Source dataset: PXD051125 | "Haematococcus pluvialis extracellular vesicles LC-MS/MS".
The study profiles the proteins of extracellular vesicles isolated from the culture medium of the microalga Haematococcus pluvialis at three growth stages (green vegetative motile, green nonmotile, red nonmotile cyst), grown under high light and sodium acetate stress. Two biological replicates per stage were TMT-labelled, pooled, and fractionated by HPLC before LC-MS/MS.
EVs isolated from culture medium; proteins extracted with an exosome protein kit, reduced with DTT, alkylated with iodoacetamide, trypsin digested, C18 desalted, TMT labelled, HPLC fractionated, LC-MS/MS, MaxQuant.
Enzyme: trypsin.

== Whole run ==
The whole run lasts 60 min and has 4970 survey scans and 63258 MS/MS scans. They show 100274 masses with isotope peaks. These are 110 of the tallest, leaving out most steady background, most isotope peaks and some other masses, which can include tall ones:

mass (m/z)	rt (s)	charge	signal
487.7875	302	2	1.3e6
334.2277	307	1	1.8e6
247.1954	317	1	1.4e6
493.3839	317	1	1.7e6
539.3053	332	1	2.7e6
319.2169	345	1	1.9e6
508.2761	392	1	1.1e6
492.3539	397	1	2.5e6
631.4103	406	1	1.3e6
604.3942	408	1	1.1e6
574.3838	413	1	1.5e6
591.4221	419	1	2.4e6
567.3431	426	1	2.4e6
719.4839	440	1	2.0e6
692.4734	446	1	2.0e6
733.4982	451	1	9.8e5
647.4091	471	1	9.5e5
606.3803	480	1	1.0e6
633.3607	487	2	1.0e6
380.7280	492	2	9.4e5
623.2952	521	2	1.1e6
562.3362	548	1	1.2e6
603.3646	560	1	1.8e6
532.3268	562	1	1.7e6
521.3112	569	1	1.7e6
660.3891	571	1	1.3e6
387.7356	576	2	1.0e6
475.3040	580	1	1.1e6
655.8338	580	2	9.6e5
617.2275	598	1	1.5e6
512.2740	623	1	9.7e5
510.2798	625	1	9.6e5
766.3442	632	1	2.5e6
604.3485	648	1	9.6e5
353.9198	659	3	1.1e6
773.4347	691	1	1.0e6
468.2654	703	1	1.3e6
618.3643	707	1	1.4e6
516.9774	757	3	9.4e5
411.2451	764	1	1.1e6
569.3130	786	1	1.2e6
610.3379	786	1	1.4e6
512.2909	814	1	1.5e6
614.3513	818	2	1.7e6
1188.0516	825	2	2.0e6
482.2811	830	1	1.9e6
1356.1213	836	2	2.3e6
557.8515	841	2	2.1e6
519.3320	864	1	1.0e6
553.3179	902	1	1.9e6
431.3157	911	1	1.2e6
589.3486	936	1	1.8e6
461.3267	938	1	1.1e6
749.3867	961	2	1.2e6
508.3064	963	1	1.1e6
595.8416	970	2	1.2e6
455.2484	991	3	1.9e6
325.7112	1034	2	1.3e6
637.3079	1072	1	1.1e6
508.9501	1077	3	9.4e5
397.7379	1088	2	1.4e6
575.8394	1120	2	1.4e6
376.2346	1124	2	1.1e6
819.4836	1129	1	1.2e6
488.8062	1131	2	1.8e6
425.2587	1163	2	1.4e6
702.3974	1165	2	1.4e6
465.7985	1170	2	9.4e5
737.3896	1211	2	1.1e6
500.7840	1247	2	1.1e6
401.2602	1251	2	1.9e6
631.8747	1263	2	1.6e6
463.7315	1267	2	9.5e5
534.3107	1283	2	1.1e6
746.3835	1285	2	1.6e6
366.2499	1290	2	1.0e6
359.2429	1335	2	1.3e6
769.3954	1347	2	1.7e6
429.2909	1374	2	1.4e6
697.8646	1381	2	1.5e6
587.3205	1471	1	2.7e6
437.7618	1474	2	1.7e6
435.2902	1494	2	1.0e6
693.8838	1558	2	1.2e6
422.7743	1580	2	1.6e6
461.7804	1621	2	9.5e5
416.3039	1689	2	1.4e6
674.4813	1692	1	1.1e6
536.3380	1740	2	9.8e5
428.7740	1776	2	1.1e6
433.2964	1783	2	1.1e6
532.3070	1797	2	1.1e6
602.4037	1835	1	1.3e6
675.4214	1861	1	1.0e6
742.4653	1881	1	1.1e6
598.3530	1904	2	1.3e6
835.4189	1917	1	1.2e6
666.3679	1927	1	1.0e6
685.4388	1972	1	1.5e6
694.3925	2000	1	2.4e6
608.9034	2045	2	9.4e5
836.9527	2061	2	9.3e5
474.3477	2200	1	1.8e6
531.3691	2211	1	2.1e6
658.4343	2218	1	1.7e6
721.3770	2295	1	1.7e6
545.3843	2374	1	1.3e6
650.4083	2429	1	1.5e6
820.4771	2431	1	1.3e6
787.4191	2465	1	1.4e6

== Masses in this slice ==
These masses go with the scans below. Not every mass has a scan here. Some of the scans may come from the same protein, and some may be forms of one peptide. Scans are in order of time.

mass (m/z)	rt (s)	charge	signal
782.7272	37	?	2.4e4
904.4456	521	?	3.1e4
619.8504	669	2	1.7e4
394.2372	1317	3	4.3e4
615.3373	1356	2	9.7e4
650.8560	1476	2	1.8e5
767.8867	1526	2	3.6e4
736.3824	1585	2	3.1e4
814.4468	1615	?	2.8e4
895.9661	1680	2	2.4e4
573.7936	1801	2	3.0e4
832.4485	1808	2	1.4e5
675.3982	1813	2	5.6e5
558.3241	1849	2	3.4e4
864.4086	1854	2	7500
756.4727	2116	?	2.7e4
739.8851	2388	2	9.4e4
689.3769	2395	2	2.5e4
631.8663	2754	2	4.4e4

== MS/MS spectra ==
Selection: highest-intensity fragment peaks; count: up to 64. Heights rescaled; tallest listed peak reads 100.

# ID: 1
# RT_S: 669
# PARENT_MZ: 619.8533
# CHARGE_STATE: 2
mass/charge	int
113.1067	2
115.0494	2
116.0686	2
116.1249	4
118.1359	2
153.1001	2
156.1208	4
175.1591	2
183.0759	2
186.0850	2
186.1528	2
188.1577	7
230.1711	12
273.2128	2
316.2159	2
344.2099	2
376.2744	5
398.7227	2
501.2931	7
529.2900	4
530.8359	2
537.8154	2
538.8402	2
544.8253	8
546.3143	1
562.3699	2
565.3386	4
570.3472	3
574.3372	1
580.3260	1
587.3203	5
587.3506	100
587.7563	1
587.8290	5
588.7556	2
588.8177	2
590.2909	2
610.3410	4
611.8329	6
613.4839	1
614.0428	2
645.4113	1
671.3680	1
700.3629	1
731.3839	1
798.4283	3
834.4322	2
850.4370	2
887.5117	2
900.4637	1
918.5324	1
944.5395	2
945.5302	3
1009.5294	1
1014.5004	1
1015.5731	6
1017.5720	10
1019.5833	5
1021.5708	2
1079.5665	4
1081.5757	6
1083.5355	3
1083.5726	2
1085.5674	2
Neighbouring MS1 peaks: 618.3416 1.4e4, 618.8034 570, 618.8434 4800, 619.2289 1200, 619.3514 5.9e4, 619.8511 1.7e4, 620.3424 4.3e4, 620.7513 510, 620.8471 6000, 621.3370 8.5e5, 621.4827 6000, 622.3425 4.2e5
Fragment matches: 230.1711 = cleaved tag, 316.2159 = a2, 344.2099 = b2, 376.2744 = y1, 529.2900 = b4, 562.3699 = y3, 587.3506 = precursor-CH4SO^2, 610.3410 = precursor-H2O^2, 645.4113 = y4-CH4SO, 798.4283 = b7-CH4SO, 887.5117 = y7-CH4SO
Match: [+229.1629]-GGGQM[+15.9949]SVK[+229.1629] as its M+1 isotope (40%)

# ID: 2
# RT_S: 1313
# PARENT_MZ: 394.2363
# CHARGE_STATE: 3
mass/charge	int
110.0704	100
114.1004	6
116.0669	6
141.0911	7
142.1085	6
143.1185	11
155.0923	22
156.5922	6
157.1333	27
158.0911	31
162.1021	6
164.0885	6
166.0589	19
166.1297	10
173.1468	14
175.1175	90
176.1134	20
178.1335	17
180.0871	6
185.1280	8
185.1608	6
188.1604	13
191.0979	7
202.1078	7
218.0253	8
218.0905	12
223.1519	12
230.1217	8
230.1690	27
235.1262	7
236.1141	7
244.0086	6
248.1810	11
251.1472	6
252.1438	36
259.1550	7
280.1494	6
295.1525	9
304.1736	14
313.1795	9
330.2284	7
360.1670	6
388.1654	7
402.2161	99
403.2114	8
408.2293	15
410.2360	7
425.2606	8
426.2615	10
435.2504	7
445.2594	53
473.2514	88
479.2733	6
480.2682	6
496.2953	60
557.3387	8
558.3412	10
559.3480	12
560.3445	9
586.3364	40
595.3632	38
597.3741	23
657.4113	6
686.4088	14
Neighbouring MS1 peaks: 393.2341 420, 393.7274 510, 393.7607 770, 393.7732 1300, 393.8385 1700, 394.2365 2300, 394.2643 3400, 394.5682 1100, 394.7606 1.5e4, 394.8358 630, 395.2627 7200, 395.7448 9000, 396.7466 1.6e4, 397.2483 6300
Fragment matches: 110.0704 = H immonium, 156.5922 = y2^2, 157.1333 = internal AI-CO, 158.0911 = y1-NH3, 175.1175 = y1, 185.1280 = internal AI, 223.1519 = internal LH-CO, 230.1690 = cleaved tag, 251.1472 = internal LH, 295.1525 = y2-NH3, 402.2161 = b2, 408.2293 = y3-NH3, 425.2606 = y3, 445.2594 = a3, 473.2514 = b3, 479.2733 = y4-NH3, 496.2953 = y4, 558.3412 = a4, 586.3364 = b4, 595.3632 = y5
Match: [+229.1629]-GDAIVALHR (99%)

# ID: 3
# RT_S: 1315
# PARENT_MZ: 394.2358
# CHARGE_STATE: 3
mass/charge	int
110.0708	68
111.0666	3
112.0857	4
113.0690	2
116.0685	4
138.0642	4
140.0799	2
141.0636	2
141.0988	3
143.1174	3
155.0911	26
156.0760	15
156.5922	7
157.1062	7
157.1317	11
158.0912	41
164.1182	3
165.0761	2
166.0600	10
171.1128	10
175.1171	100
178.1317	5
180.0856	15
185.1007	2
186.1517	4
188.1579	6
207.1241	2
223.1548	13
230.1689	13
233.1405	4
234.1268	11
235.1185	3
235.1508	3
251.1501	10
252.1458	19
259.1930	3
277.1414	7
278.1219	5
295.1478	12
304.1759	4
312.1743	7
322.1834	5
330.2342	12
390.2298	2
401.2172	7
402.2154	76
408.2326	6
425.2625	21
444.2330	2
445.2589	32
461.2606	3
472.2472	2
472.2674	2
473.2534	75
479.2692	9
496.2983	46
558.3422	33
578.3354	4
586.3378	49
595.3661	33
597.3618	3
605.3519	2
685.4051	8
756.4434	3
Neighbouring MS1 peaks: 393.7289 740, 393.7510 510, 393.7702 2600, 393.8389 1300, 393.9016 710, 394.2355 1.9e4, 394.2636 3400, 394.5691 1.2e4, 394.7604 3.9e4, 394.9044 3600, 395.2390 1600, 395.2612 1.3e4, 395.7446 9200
The same precursor as scan 2 and at about the same time. Shared peaks include scan 2's b2, b3, b4, y1, y2^2, y3, y4 and y5.
Fragment matches: 110.0708 = H immonium, 112.0857 = R-NH3 immonium, 143.1174 = internal VA-CO, 156.5922 = y2^2, 157.1062 = y1-H2O, 158.0912 = y1-NH3, 171.1128 = internal VA, 175.1171 = y1, 223.1548 = internal LH-CO, 230.1689 = cleaved tag, 251.1501 = internal LH, 259.1930 = a1, 295.1478 = y2-NH3, 312.1743 = y2, 322.1834 = internal ALH, 402.2154 = b2, 408.2326 = y3-NH3, 425.2625 = y3, 445.2589 = a3, 473.2534 = b3, 479.2692 = y4-NH3, 496.2983 = y4, 558.3422 = a4, 578.3354 = y5-NH3, 586.3378 = b4, 595.3661 = y5, 685.4051 = b5, 756.4434 = b6
Match: [+229.1629]-GDAIVALHR (99%)

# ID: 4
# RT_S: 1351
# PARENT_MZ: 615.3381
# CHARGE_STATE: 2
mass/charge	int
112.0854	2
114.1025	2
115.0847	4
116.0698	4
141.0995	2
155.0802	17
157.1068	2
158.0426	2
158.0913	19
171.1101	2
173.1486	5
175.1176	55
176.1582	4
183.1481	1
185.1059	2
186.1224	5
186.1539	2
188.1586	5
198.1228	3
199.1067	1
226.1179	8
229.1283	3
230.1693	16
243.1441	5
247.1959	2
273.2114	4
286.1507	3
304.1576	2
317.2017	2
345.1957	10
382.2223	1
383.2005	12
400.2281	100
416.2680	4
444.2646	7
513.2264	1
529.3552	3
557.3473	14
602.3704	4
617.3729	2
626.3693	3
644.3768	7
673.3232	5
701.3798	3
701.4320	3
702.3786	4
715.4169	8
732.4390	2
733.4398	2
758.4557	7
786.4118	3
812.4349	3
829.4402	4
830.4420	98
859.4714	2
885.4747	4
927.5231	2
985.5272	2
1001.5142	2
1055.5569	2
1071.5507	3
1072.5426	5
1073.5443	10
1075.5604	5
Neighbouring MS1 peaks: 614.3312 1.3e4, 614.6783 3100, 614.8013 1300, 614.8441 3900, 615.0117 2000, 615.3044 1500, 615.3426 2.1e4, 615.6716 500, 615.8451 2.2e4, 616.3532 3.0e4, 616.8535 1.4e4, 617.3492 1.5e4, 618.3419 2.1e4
Fragment matches: 112.0854 = R-NH3 immonium, 155.0802 = internal PG, 157.1068 = y1-H2O, 158.0913 = y1-NH3, 175.1176 = y1, 226.1179 = internal PGA, 229.1283 = y2-NH3, 230.1693 = cleaved tag, 286.1507 = y3-NH3, 317.2017 = a1, 345.1957 = b1, 383.2005 = y4-NH3, 400.2281 = y4, 416.2680 = a2, 444.2646 = b2, 529.3552 = a3, 557.3473 = b3, 626.3693 = b4-H2O, 644.3768 = b4, 673.3232 = y7, 715.4169 = b5, 786.4118 = y8, 812.4349 = b6-H2O, 830.4420 = b6, 885.4747 = y9, 1055.5569 = b9
Match: [+229.1629]-DVLSADPGAR (99%)

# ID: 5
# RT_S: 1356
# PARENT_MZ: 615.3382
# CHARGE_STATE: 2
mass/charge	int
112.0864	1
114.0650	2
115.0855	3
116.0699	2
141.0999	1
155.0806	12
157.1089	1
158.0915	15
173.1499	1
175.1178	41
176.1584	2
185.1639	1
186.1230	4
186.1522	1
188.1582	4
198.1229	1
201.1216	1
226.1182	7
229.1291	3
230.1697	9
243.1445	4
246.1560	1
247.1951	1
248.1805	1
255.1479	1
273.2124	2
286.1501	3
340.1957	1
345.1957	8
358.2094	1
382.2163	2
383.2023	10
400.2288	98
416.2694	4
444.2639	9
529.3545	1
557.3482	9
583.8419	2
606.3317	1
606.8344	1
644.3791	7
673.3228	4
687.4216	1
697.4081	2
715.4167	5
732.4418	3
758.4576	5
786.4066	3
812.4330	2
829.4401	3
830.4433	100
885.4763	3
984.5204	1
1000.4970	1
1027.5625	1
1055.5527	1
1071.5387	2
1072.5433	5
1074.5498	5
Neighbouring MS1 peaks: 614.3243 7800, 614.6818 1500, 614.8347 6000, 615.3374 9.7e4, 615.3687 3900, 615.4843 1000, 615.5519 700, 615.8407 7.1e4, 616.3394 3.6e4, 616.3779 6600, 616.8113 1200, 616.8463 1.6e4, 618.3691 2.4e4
The same precursor as scan 4 and at about the same time. Shared peaks include scan 4's b5, b6, b9, y1, y4, y7, y8 and y9.
Fragment matches: 112.0864 = R-NH3 immonium, 155.0806 = internal PG, 157.1089 = y1-H2O, 158.0915 = y1-NH3, 175.1178 = y1, 201.1216 = internal LS, 226.1182 = internal PGA, 229.1291 = y2-NH3, 230.1697 = cleaved tag, 246.1560 = y2, 286.1501 = y3-NH3, 345.1957 = b1, 382.2163 = y4-H2O, 383.2023 = y4-NH3, 400.2288 = y4, 416.2694 = a2, 444.2639 = b2, 529.3545 = a3, 557.3482 = b3, 606.3317 = precursor-H2O^2, 606.8344 = precursor-H2O^2 13C, 644.3791 = b4, 673.3228 = y7, 687.4216 = a5, 697.4081 = b5-H2O, 715.4167 = b5, 786.4066 = y8, 812.4330 = b6-H2O, 830.4433 = b6, 885.4763 = y9, 984.5204 = b8, 1027.5625 = a9, 1055.5527 = b9
Match: [+229.1629]-DVLSADPGAR (99%)

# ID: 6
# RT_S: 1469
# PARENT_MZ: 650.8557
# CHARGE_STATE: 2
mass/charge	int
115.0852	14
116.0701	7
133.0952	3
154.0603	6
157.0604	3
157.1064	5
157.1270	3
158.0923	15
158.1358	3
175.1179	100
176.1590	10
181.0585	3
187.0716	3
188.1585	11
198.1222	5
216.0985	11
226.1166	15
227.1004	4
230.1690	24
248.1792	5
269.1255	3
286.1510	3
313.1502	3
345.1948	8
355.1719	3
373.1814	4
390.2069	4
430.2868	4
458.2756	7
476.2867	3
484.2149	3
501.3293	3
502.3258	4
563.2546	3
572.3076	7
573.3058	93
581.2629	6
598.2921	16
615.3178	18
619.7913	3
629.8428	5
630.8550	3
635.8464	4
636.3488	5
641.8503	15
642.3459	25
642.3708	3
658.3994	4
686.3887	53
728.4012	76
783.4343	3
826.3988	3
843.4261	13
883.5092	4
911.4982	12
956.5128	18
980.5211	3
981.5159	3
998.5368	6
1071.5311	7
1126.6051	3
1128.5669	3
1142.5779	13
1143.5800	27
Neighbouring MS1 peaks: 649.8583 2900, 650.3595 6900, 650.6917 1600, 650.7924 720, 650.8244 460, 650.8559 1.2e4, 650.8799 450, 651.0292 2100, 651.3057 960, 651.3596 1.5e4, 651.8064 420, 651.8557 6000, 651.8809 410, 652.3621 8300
Fragment matches: 157.1064 = y1-H2O, 158.0923 = y1-NH3, 175.1179 = y1, 198.1222 = internal PQ-CO, 216.0985 = internal QS, 226.1166 = internal PQ, 230.1690 = cleaved tag, 286.1510 = y2-NH3, 313.1502 = internal PQS, 345.1948 = b1, 373.1814 = y3-NH3, 390.2069 = y3, 430.2868 = a2, 458.2756 = b2, 573.3058 = b3, 598.2921 = y5-NH3, 615.3178 = y5, 641.8503 = precursor-H2O^2, 642.3459 = precursor-NH3^2, 686.3887 = b4, 728.4012 = y6, 783.4343 = b5, 826.3988 = y7-NH3, 843.4261 = y7, 883.5092 = a6, 911.4982 = b6, 956.5128 = y8, 980.5211 = b7-H2O, 981.5159 = b7-H2O 13C, 998.5368 = b7
Match: [+229.1629]-DLDLPQSQR (99%)

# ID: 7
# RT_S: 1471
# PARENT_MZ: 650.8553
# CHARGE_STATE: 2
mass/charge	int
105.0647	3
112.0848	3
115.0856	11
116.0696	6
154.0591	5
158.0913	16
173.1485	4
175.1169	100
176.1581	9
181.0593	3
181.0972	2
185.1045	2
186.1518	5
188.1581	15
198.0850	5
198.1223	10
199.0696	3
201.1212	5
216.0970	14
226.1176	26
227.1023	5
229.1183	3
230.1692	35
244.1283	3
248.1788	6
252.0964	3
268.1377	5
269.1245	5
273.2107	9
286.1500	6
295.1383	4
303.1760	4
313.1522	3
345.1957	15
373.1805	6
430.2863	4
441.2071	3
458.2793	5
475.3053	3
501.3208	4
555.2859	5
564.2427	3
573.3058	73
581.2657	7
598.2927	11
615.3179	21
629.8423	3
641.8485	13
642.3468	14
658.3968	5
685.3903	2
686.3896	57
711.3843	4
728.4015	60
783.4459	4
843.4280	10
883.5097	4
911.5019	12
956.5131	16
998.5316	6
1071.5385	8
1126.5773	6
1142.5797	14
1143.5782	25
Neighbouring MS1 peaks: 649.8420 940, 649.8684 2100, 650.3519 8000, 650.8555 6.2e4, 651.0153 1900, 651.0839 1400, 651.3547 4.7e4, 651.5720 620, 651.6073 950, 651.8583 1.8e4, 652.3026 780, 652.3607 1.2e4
Same precursor as scan 6 and at about the same time. Shared peaks include that scan's b5, b6, b7, y1, y5, y6, y7 and y8.
Fragment matches: 112.0848 = R-NH3 immonium, 158.0913 = y1-NH3, 175.1169 = y1, 198.0850 = internal QS-H2O, 198.1223 = internal PQ-CO, 201.1212 = internal LD-CO, 216.0970 = internal QS, 226.1176 = internal PQ, 229.1183 = internal LD, 230.1692 = cleaved tag, 286.1500 = y2-NH3, 295.1383 = internal PQS-H2O, 303.1760 = y2, 313.1522 = internal PQS, 345.1957 = b1, 373.1805 = y3-NH3, 430.2863 = a2, 441.2071 = internal PQSQ, 458.2793 = b2, 573.3058 = b3, 598.2927 = y5-NH3, 615.3179 = y5, 641.8485 = precursor-H2O^2, 642.3468 = precursor-NH3^2, 658.3968 = a4, 686.3896 = b4, 728.4015 = y6, 783.4459 = b5, 843.4280 = y7, 883.5097 = a6, 911.5019 = b6, 956.5131 = y8, 998.5316 = b7
Match: [+229.1629]-DLDLPQSQR (99%)

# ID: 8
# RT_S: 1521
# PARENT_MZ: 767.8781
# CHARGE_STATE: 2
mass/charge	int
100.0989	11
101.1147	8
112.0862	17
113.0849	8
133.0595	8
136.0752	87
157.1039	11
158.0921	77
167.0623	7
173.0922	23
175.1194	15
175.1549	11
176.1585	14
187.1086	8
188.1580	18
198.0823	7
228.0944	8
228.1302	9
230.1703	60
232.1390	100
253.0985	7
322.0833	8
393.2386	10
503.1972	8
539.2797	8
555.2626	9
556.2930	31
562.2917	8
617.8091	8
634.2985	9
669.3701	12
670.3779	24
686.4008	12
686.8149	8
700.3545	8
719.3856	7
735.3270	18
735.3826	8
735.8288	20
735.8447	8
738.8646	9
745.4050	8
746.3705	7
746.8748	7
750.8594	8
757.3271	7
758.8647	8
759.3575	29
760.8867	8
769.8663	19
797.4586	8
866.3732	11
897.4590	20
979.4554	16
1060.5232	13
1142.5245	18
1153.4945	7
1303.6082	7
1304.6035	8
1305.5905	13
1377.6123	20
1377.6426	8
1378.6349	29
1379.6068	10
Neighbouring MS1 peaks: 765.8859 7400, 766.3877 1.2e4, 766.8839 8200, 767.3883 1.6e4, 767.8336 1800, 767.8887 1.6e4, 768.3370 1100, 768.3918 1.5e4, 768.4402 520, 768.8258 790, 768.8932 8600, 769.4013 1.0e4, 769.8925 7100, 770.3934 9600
Fragment matches: 112.0862 = R-NH3 immonium, 136.0752 = Y immonium, 158.0921 = y1-NH3, 175.1194 = y1, 230.1703 = cleaved tag, 232.1390 = y2, 393.2386 = b1, 556.2930 = b2, 669.3701 = b3, 758.8647 = precursor-H2O^2, 759.3575 = precursor-NH3^2, 866.3732 = y7, 897.4590 = b5, 979.4554 = y8, 1060.5232 = b6, 1142.5245 = y9, 1303.6082 = b8, 1304.6035 = b8 13C
Match: [+229.1629]-YYLNNYQDGR (99%)

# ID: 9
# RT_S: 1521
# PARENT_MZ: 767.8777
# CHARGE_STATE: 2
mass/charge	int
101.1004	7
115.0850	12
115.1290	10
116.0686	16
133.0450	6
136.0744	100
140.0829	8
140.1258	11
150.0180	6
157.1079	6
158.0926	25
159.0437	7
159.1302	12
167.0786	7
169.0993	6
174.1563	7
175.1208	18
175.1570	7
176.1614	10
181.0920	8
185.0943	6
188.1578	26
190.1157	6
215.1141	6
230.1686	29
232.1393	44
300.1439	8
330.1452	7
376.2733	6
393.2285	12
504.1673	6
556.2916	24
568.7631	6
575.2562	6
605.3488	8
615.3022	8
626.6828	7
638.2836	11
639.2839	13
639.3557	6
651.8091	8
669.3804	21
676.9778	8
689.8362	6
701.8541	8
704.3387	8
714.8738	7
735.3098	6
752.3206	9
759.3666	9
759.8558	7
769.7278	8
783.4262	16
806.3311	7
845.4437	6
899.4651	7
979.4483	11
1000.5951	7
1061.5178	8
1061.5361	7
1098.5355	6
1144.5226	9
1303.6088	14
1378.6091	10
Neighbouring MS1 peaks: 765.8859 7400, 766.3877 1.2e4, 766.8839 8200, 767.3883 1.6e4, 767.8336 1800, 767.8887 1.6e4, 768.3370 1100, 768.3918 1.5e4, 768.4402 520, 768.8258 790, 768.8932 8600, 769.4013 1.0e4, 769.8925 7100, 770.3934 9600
Same precursor as scan 8 and at about the same time. Shared peaks include scan 8's b1, b2, b3, b8, y1, y2 and y8.
Fragment matches: 136.0744 = Y immonium, 157.1079 = y1-H2O, 158.0926 = y1-NH3, 175.1208 = y1, 215.1141 = y2-NH3, 230.1686 = cleaved tag, 232.1393 = y2, 330.1452 = y3-NH3, 393.2285 = b1, 556.2916 = b2, 638.2836 = y5, 669.3804 = b3, 735.3098 = y6-NH3, 752.3206 = y6, 759.3666 = precursor-NH3^2, 783.4262 = b4, 979.4483 = y8, 1303.6088 = b8
Match: [+229.1629]-YYLNNYQDGR (99%)

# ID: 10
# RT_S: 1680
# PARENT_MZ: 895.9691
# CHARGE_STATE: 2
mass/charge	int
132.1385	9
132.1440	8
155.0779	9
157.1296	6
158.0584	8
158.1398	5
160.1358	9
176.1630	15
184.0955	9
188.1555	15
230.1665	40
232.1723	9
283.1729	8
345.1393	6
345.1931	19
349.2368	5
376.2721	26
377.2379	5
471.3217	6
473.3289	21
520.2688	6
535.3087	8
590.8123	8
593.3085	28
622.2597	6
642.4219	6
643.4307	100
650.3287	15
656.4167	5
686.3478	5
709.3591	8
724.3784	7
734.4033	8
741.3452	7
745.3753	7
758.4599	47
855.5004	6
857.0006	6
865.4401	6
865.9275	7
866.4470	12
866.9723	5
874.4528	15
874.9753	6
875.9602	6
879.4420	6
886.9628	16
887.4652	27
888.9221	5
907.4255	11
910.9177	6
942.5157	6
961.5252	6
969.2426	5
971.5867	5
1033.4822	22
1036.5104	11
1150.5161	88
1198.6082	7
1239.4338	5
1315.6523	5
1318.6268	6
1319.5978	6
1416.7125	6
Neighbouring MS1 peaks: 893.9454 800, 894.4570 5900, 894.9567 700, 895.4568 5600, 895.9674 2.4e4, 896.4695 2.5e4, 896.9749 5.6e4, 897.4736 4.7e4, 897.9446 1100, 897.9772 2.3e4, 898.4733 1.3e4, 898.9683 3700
Fragment matches: 230.1665 = cleaved tag, 345.1931 = b1, 376.2721 = y1, 473.3289 = y2, 590.8123 = y10-H2O^2, 593.3085 = b3, 650.3287 = y11^2, 758.4599 = y5, 886.9628 = precursor-H2O^2, 887.4652 = precursor-NH3^2, 1033.4822 = b8, 1198.6082 = y10, 1318.6268 = b11
Match: [+229.1629]-DFTPGGNN[+0.9840]GVEPK[+229.1629] (98%)

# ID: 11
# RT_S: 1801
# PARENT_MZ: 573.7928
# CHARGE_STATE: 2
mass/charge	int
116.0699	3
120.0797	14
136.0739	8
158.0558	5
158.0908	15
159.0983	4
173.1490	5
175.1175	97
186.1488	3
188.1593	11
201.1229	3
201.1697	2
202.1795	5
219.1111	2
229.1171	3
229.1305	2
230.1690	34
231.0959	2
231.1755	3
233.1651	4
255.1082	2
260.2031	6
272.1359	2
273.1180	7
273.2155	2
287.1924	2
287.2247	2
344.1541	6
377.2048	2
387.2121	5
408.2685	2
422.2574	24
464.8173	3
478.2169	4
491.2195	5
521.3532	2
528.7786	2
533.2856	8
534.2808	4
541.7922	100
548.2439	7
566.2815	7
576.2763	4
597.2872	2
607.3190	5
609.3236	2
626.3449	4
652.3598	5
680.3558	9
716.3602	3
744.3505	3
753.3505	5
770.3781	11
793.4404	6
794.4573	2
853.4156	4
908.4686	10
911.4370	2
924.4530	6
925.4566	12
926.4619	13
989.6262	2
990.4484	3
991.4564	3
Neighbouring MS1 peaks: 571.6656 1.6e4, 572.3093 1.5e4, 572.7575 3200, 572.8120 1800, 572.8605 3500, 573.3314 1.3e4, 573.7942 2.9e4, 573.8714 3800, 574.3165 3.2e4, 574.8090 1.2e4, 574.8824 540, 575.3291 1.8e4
Fragment matches: 120.0797 = F immonium, 136.0739 = Y immonium, 158.0908 = y1-NH3, 175.1175 = y1, 230.1690 = cleaved tag, 272.1359 = y2-H2O, 273.1180 = y2-NH3, 377.2048 = b1, 533.2856 = b3-CH4SO, 541.7922 = precursor-CH4SO^2, 597.2872 = b3, 607.3190 = y5, 680.3558 = b4-CH4SO, 716.3602 = a4, 744.3505 = b4, 753.3505 = y6-NH3, 770.3781 = y6, 793.4404 = b5-CH4SO, 908.4686 = b6-CH4SO
Match: [+229.1629]-M[+15.9949]YGFLDR (98%)

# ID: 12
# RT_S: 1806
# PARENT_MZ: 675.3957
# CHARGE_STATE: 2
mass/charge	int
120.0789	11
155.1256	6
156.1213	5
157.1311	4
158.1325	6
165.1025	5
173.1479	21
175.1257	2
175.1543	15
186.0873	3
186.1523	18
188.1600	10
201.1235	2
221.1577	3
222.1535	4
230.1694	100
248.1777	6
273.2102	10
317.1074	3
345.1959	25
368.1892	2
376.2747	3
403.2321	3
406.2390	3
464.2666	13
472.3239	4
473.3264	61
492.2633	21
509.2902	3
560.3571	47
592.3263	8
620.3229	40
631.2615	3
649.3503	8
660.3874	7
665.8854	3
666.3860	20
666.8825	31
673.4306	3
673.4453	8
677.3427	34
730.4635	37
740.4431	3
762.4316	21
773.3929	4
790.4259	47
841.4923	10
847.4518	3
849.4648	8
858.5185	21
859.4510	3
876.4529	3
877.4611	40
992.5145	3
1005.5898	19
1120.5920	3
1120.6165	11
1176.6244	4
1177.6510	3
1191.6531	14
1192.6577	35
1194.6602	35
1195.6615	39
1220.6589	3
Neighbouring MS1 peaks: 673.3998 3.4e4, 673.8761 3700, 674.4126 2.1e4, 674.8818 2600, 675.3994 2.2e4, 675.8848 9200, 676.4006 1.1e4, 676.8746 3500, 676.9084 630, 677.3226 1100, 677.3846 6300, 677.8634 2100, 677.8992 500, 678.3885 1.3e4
Fragment matches: 120.0789 = F immonium, 186.0873 = internal QG, 201.1235 = internal IS, 230.1694 = cleaved tag, 345.1959 = b1, 376.2747 = y1, 464.2666 = a2, 473.3264 = y2, 492.2633 = b2, 560.3571 = y3, 592.3263 = a3, 620.3229 = b3, 649.3503 = a4, 666.3860 = precursor-H2O^2, 666.8825 = precursor-NH3^2, 673.4453 = y4, 677.3427 = b4, 730.4635 = y5, 762.4316 = a5, 773.3929 = b5-NH3, 790.4259 = b5, 841.4923 = y6-NH3, 849.4648 = a6, 858.5185 = y6, 859.4510 = b6-H2O, 877.4611 = b6, 1005.5898 = y7
Match: [+229.1629]-DFQGISPK[+229.1629] (99%)

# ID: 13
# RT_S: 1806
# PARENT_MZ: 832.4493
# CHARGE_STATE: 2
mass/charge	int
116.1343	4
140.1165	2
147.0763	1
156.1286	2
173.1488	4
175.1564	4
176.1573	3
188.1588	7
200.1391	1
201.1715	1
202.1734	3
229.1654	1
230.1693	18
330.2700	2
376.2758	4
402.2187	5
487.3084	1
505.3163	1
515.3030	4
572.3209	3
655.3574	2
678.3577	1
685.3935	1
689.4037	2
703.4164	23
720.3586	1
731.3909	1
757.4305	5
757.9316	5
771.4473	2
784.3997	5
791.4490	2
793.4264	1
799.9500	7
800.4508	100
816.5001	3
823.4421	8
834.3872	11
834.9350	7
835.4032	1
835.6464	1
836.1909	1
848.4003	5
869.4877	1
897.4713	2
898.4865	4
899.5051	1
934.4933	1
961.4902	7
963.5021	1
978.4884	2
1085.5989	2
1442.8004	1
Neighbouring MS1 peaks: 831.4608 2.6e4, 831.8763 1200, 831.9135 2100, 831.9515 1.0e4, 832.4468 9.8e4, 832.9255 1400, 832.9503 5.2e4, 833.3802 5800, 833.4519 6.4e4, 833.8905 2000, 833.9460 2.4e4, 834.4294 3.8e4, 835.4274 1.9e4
Fragment matches: 230.1693 = cleaved tag, 376.2758 = y1, 402.2187 = b2, 487.3084 = a3, 505.3163 = y2, 515.3030 = b3, 572.3209 = b4, 655.3574 = b5-CH4SO, 703.4164 = y4, 784.3997 = b6-CH4SO, 800.4508 = precursor-CH4SO^2, 816.5001 = y5, 823.4421 = precursor-H2O^2, 848.4003 = b6, 961.4902 = b7, 1085.5989 = y8-CH4SO
Match: [+229.1629]-GDLGM[+15.9949]EIPTEK[+229.1629] (99%)

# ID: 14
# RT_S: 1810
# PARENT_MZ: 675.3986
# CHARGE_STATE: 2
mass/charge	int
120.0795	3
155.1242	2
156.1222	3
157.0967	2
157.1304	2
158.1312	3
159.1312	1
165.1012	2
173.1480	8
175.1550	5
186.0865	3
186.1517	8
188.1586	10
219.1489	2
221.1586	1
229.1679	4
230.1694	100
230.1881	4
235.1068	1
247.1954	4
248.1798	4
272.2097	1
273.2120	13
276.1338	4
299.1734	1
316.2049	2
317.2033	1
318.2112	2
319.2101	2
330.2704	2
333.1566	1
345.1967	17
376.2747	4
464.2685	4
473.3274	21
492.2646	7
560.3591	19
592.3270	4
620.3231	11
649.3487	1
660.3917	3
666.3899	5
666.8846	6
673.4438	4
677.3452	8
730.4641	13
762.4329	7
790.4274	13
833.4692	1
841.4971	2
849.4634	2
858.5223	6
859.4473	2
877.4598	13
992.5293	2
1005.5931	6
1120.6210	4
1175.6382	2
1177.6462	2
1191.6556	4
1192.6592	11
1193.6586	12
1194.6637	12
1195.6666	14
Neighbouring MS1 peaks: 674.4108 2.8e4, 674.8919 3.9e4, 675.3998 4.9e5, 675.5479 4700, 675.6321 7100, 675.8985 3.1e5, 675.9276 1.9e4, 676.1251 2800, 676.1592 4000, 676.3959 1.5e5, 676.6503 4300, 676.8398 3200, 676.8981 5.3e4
The same precursor as scan 12 and at about the same time. The peaks in common include that scan's b6, y1, y2, y3, y4, y5, y6 and y7.
Fragment matches: 120.0795 = F immonium, 230.1694 = cleaved tag, 299.1734 = internal QGI, 317.2033 = a1, 333.1566 = internal FQG, 345.1967 = b1, 376.2747 = y1, 464.2685 = a2, 473.3274 = y2, 492.2646 = b2, 560.3591 = y3, 592.3270 = a3, 620.3231 = b3, 649.3487 = a4, 666.3899 = precursor-H2O^2, 666.8846 = precursor-NH3^2, 673.4438 = y4, 677.3452 = b4, 730.4641 = y5, 762.4329 = a5, 790.4274 = b5, 841.4971 = y6-NH3, 849.4634 = a6, 858.5223 = y6, 859.4473 = b6-H2O, 877.4598 = b6, 1005.5931 = y7
Match: [+229.1629]-DFQGISPK[+229.1629] (99%)

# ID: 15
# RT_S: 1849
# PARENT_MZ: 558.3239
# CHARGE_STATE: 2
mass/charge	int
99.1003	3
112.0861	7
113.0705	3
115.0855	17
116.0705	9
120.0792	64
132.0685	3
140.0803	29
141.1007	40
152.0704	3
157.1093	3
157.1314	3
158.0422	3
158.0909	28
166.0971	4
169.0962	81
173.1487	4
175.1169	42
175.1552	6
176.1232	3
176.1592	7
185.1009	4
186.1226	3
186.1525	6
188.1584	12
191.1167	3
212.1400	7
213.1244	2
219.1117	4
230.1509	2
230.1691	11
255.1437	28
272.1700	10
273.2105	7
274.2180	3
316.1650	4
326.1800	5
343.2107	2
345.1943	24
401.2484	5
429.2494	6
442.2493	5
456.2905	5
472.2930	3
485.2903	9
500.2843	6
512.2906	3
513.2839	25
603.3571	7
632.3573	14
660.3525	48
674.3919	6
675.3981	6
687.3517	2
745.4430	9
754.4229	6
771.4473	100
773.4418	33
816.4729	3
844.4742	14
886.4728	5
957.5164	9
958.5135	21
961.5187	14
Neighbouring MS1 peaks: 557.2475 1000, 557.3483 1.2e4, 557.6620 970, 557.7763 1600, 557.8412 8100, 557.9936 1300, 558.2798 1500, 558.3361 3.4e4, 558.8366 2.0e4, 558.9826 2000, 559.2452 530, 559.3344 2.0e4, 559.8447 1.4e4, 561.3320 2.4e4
Fragment matches: 112.0861 = R-NH3 immonium, 120.0792 = F immonium, 141.1007 = internal PA-CO, 157.1093 = y1-H2O, 158.0909 = y1-NH3, 169.0962 = internal PA, 175.1169 = y1, 191.1167 = internal AF-CO, 219.1117 = internal AF, 230.1691 = cleaved tag, 255.1437 = y2-NH3, 272.1700 = y2, 316.1650 = internal PAF, 326.1800 = y3-NH3, 343.2107 = y3, 345.1943 = b1, 429.2494 = internal PAFL, 442.2493 = b2, 456.2905 = y4, 485.2903 = a3, 500.2843 = internal PAFLA, 513.2839 = b3, 603.3571 = y5, 632.3573 = a4, 660.3525 = b4, 674.3919 = y6, 745.4430 = a5, 754.4229 = y7-NH3, 771.4473 = y7, 773.4418 = b5, 816.4729 = a6, 844.4742 = b6
Match: [+229.1629]-DPAFLAPR (99%)

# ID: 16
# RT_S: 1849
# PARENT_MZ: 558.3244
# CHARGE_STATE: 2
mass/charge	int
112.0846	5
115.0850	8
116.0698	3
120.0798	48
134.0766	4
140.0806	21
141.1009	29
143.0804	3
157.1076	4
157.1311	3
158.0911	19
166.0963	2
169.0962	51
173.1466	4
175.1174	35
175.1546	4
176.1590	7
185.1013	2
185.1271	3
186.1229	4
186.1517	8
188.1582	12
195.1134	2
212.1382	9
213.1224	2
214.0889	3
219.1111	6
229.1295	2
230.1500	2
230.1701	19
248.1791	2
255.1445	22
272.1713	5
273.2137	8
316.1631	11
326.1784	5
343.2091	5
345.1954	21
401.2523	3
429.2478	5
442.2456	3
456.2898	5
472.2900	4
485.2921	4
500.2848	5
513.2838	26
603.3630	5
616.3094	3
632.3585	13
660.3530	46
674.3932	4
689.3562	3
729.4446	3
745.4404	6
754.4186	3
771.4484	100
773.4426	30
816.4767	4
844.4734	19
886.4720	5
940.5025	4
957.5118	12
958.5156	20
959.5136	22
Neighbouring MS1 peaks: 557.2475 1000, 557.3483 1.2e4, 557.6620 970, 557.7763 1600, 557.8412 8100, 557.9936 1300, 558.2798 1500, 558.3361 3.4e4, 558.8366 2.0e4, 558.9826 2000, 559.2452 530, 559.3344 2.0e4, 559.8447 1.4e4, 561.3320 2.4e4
Same precursor as scan 15 and at about the same time. Shared peaks include scan 15's b6, y1, y2, y3, y4, y5, y6 and y7.
Fragment matches: 120.0798 = F immonium, 141.1009 = internal PA-CO, 157.1076 = y1-H2O, 157.1311 = internal LA-CO, 158.0911 = y1-NH3, 169.0962 = internal PA, 175.1174 = y1, 185.1271 = internal LA, 219.1111 = internal AF, 230.1701 = cleaved tag, 255.1445 = y2-NH3, 272.1713 = y2, 316.1631 = internal PAF, 326.1784 = y3-NH3, 343.2091 = y3, 345.1954 = b1, 429.2478 = internal PAFL, 442.2456 = b2, 456.2898 = y4, 485.2921 = a3, 500.2848 = internal PAFLA, 513.2838 = b3, 603.3630 = y5, 632.3585 = a4, 660.3530 = b4, 674.3932 = y6, 745.4404 = a5, 754.4186 = y7-NH3, 771.4484 = y7, 773.4426 = b5, 816.4767 = a6, 844.4734 = b6
Match: [+229.1629]-DPAFLAPR (99%)

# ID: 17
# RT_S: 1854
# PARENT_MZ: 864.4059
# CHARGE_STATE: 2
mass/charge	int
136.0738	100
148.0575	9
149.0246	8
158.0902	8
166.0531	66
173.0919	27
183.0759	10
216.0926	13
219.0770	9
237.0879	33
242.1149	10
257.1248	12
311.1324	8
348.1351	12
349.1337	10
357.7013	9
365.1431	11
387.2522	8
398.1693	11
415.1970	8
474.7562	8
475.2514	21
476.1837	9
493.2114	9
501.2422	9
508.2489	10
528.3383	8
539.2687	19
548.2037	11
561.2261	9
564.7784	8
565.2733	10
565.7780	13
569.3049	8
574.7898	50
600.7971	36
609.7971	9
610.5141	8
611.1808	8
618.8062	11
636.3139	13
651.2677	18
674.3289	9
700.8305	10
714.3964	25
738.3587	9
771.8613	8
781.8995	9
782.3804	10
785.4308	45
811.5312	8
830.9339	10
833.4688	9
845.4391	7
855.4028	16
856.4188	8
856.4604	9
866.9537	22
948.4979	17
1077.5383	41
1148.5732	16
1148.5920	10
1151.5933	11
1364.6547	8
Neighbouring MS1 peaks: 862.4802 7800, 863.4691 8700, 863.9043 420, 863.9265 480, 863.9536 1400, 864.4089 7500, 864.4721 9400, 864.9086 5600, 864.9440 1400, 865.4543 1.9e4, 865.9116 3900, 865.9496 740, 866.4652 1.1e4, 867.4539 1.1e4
Fragment matches: 136.0738 = Y immonium, 166.0531 = y1, 173.0919 = y2-CH4SO, 219.0770 = y2-H2O, 237.0879 = y2, 257.1248 = internal QQ, 365.1431 = y3, 387.2522 = a3, 476.1837 = y4-NH3, 493.2114 = y4, 528.3383 = b4, 651.2677 = y6, 714.3964 = b6, 785.4308 = b7, 855.4028 = precursor-H2O^2, 948.4979 = b8, 1077.5383 = b9, 1148.5732 = b10
Match: [+229.1629]-GGALADAYEASQQAM[+15.9949] (99%)

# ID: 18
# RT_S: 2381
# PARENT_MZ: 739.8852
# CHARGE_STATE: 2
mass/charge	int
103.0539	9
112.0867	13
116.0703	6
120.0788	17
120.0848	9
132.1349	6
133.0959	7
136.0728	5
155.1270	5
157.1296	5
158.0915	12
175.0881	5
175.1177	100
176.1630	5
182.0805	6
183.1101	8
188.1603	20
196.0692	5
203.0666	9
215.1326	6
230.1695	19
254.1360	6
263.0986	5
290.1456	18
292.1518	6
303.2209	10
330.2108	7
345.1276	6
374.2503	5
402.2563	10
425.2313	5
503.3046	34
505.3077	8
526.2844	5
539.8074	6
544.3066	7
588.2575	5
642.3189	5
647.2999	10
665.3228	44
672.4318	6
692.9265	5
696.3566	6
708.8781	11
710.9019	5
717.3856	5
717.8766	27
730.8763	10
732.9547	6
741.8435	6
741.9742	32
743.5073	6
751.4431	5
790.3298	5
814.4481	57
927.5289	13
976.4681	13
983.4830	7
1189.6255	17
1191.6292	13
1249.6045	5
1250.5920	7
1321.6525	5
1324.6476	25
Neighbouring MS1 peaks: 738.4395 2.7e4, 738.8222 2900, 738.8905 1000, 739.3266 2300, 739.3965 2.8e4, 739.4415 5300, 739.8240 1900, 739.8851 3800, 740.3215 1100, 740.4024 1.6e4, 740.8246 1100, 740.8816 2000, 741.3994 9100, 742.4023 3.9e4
Fragment matches: 112.0867 = R-NH3 immonium, 120.0788 = F immonium, 158.0915 = y1-NH3, 175.1177 = y1, 230.1695 = cleaved tag, 290.1456 = y2, 303.2209 = a1, 402.2563 = b2, 503.3046 = b3, 665.3228 = y5, 730.8763 = precursor-H2O^2, 814.4481 = b6, 927.5289 = b7, 976.4681 = y8, 1189.6255 = b9
Match: [+229.1629]-TATPVDLFDDR (99%)

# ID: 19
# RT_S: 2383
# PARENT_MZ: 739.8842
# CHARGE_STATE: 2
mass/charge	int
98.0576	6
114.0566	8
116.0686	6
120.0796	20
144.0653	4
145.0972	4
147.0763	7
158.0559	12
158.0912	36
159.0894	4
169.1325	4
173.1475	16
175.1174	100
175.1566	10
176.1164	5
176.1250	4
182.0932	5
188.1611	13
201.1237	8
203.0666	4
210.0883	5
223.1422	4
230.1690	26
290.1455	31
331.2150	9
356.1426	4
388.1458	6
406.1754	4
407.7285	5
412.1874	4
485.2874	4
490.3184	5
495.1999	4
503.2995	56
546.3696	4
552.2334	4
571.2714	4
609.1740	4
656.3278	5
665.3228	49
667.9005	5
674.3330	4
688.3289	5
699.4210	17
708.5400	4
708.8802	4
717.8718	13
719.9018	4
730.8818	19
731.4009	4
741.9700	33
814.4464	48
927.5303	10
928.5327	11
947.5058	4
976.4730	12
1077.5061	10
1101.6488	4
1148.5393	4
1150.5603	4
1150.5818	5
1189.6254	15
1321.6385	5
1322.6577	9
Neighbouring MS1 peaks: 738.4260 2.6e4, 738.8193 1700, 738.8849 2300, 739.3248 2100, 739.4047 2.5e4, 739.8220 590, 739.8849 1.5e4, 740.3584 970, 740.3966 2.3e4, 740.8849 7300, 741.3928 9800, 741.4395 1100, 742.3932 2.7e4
Same precursor as scan 18 and at about the same time. The peaks in common include scan 18's b3, b6, b7, b9, y1, y2, y5 and y8.
Fragment matches: 120.0796 = F immonium, 158.0912 = y1-NH3, 175.1174 = y1, 230.1690 = cleaved tag, 290.1455 = y2, 331.2150 = b1, 388.1458 = y3-NH3, 485.2874 = b3-H2O, 503.2995 = b3, 552.2334 = y4, 665.3228 = y5, 699.4210 = b5, 730.8818 = precursor-H2O^2, 814.4464 = b6, 927.5303 = b7, 928.5327 = b7 13C, 976.4730 = y8, 1077.5061 = y9, 1148.5393 = y10, 1189.6254 = b9
Match: [+229.1629]-TATPVDLFDDR (99%)

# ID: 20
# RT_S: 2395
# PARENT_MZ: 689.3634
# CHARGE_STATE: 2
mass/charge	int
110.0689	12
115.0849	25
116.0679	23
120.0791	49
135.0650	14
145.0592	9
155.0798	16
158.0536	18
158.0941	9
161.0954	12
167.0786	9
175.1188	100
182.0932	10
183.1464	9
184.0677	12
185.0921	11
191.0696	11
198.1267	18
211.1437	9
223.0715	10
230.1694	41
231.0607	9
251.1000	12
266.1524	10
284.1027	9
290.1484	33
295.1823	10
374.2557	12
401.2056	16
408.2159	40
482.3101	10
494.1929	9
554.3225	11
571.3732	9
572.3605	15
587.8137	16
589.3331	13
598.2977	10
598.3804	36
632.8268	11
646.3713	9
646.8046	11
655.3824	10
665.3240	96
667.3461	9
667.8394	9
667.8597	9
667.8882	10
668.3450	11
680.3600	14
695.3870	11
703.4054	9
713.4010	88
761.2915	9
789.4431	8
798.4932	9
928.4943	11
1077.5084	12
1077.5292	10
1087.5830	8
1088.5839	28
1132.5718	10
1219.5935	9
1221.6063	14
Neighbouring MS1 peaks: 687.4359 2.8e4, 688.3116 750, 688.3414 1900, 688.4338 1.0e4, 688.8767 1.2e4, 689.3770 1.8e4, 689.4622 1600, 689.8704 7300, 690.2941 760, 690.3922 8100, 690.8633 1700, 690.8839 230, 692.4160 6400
Relative to scan 19, this peptide measures about 101.04 Da lighter. Recurring here: that scan's y1, y2, y5 and y9. Moved by the same mass: scan 19's b5 to 598.3804 (b4 here), b6 to 713.4010 (b5 here), b9 to 1088.5839 (b8 here).
Fragment matches: 120.0791 = F immonium, 158.0941 = y1-NH3, 175.1188 = y1, 230.1694 = cleaved tag, 231.0607 = internal DD, 290.1484 = y2, 374.2557 = a2, 598.3804 = b4, 665.3240 = y5, 680.3600 = precursor-H2O^2, 695.3870 = b5-H2O, 713.4010 = b5, 1077.5292 = y9, 1088.5839 = b8
Match: [+229.1629]-ATPVDLFDDR (95%)

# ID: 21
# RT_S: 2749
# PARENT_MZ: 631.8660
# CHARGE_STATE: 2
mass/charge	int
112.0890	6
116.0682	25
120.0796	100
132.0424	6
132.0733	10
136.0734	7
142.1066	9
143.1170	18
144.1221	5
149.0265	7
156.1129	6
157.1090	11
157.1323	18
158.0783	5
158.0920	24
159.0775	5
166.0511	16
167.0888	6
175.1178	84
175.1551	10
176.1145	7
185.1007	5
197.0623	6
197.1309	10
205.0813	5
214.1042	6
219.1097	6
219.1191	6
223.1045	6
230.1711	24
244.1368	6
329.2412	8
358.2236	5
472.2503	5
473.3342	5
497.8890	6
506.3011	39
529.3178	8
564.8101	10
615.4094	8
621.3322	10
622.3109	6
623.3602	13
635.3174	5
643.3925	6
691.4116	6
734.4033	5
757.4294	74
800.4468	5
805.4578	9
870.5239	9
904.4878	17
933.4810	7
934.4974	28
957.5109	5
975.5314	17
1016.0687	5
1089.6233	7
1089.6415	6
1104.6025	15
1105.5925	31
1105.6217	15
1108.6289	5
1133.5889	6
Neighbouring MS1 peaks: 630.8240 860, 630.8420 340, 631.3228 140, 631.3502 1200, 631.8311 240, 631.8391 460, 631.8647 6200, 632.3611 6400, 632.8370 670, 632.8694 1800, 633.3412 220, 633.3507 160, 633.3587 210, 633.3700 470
Fragment matches: 120.0796 = F immonium, 157.1090 = y1-H2O, 158.0920 = y1-NH3, 175.1178 = y1, 230.1711 = cleaved tag, 329.2412 = b1, 506.3011 = y4, 529.3178 = b3, 621.3322 = y5, 623.3602 = precursor-NH3^2, 757.4294 = b5, 805.4578 = y7, 904.4878 = b6, 934.4974 = y8, 957.5109 = b7-H2O, 975.5314 = b7
Match: [+229.1629]-VEALDFALR (99%)

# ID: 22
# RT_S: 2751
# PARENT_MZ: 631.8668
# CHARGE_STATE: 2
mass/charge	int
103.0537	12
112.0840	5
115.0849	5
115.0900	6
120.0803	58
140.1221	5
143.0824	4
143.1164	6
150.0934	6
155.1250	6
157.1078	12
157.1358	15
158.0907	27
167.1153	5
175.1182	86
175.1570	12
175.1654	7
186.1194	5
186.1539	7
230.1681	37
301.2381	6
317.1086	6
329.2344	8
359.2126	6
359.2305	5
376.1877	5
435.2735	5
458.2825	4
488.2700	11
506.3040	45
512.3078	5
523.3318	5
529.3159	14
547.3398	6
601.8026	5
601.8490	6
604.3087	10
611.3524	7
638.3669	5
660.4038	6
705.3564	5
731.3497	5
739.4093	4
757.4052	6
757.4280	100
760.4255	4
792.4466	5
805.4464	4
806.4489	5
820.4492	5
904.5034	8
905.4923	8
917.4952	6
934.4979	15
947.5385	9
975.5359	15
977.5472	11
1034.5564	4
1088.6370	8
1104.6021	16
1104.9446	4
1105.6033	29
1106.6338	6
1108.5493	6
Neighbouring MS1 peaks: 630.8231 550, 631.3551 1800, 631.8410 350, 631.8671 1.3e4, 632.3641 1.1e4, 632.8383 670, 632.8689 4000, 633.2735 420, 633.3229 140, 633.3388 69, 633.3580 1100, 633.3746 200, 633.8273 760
The same precursor as scan 21 and at about the same time. Recurring here: that scan's b3, b5, b6, b7, y1, y4, y7 and y8.
Fragment matches: 120.0803 = F immonium, 157.1078 = y1-H2O, 158.0907 = y1-NH3, 175.1182 = y1, 230.1681 = cleaved tag, 301.2381 = a1, 329.2344 = b1, 376.1877 = internal LDF, 458.2825 = b2, 506.3040 = y4, 529.3159 = b3, 604.3087 = y5-NH3, 739.4093 = b5-H2O, 757.4280 = b5, 805.4464 = y7, 904.5034 = b6, 934.4979 = y8, 947.5385 = a7, 975.5359 = b7, 1088.6370 = b8
Match: [+229.1629]-VEALDFALR (99%)

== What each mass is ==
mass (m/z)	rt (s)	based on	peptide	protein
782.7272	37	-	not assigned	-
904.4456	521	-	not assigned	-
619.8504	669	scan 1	[+229.1629]-GGGQM[+15.9949]SVK[+229.1629] as its M+1 isotope (only a guess)	SEC7 domain-containing protein (A0A6A0A5X0), if the peptide is right
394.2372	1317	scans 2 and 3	[+229.1629]-GDAIVALHR	Pyruvate kinase (A0A699YU80)
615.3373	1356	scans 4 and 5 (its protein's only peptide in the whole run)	[+229.1629]-DVLSADPGAR	Uncharacterized protein (A0A699ZBC3) (rests on one peptide)
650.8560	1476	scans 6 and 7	[+229.1629]-DLDLPQSQR	Chloroplast oxygen-evolving protein 3 (A0A699Z683)
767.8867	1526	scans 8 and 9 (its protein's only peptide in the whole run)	[+229.1629]-YYLNNYQDGR	SAC domain-containing protein (A0A699ZAD9) (rests on one peptide)
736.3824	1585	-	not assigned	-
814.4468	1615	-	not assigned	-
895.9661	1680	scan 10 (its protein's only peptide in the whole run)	[+229.1629]-DFTPGGNN[+0.9840]GVEPK[+229.1629]	Aamy domain-containing protein (A0A699ZMK3) (rests on one peptide)
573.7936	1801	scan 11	[+229.1629]-M[+15.9949]YGFLDR	rpl5
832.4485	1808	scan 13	[+229.1629]-GDLGM[+15.9949]EIPTEK[+229.1629]	Pyruvate kinase (A0A699YU80)
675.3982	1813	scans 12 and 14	[+229.1629]-DFQGISPK[+229.1629]	rpl5
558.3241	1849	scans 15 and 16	[+229.1629]-DPAFLAPR	ABC transporter G family member 2 (A0A699YX66)
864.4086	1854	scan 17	[+229.1629]-GGALADAYEASQQAM[+15.9949]	ABC transporter G family member 2 (A0A699YX66)
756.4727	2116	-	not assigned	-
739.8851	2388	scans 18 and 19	[+229.1629]-TATPVDLFDDR	Chloroplast oxygen-evolving protein 3 (A0A699Z683)
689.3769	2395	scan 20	[+229.1629]-ATPVDLFDDR	Chloroplast oxygen-evolving protein 3 (A0A699Z683)
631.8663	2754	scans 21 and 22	[+229.1629]-VEALDFALR	Chloroplast oxygen-evolving protein 3 (A0A699Z683)

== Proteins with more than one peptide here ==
- Scans 2, 3 and 13: 2 peptides of Pyruvate kinase (HaLaN_06731, A0A699YU80, Haematococcus lacustris). These scans cover residues 150-160 and 313-321 of its 334 residues.
- Scans 6, 7, 18, 19, 20, 21 and 22: 4 peptides of Chloroplast oxygen-evolving protein 3 (HaLaN_06397, A0A699Z683, Haematococcus lacustris). These scans cover residues 56-66, 81-89 and 170-178 of its 204 residues.
- Scans 11, 12 and 14: 2 peptides of Large ribosomal subunit protein uL5c (rpl5, A0A0S2IDM4, Haematococcus lacustris). These scans cover residues 97-103 and 114-121 of its 179 residues.
- Scans 15, 16 and 17: 2 peptides of ABC transporter G family member 2 (HaLaN_10270, A0A699YX66, Haematococcus lacustris). These scans cover residues 41-55 and 80-87 of its 257 residues.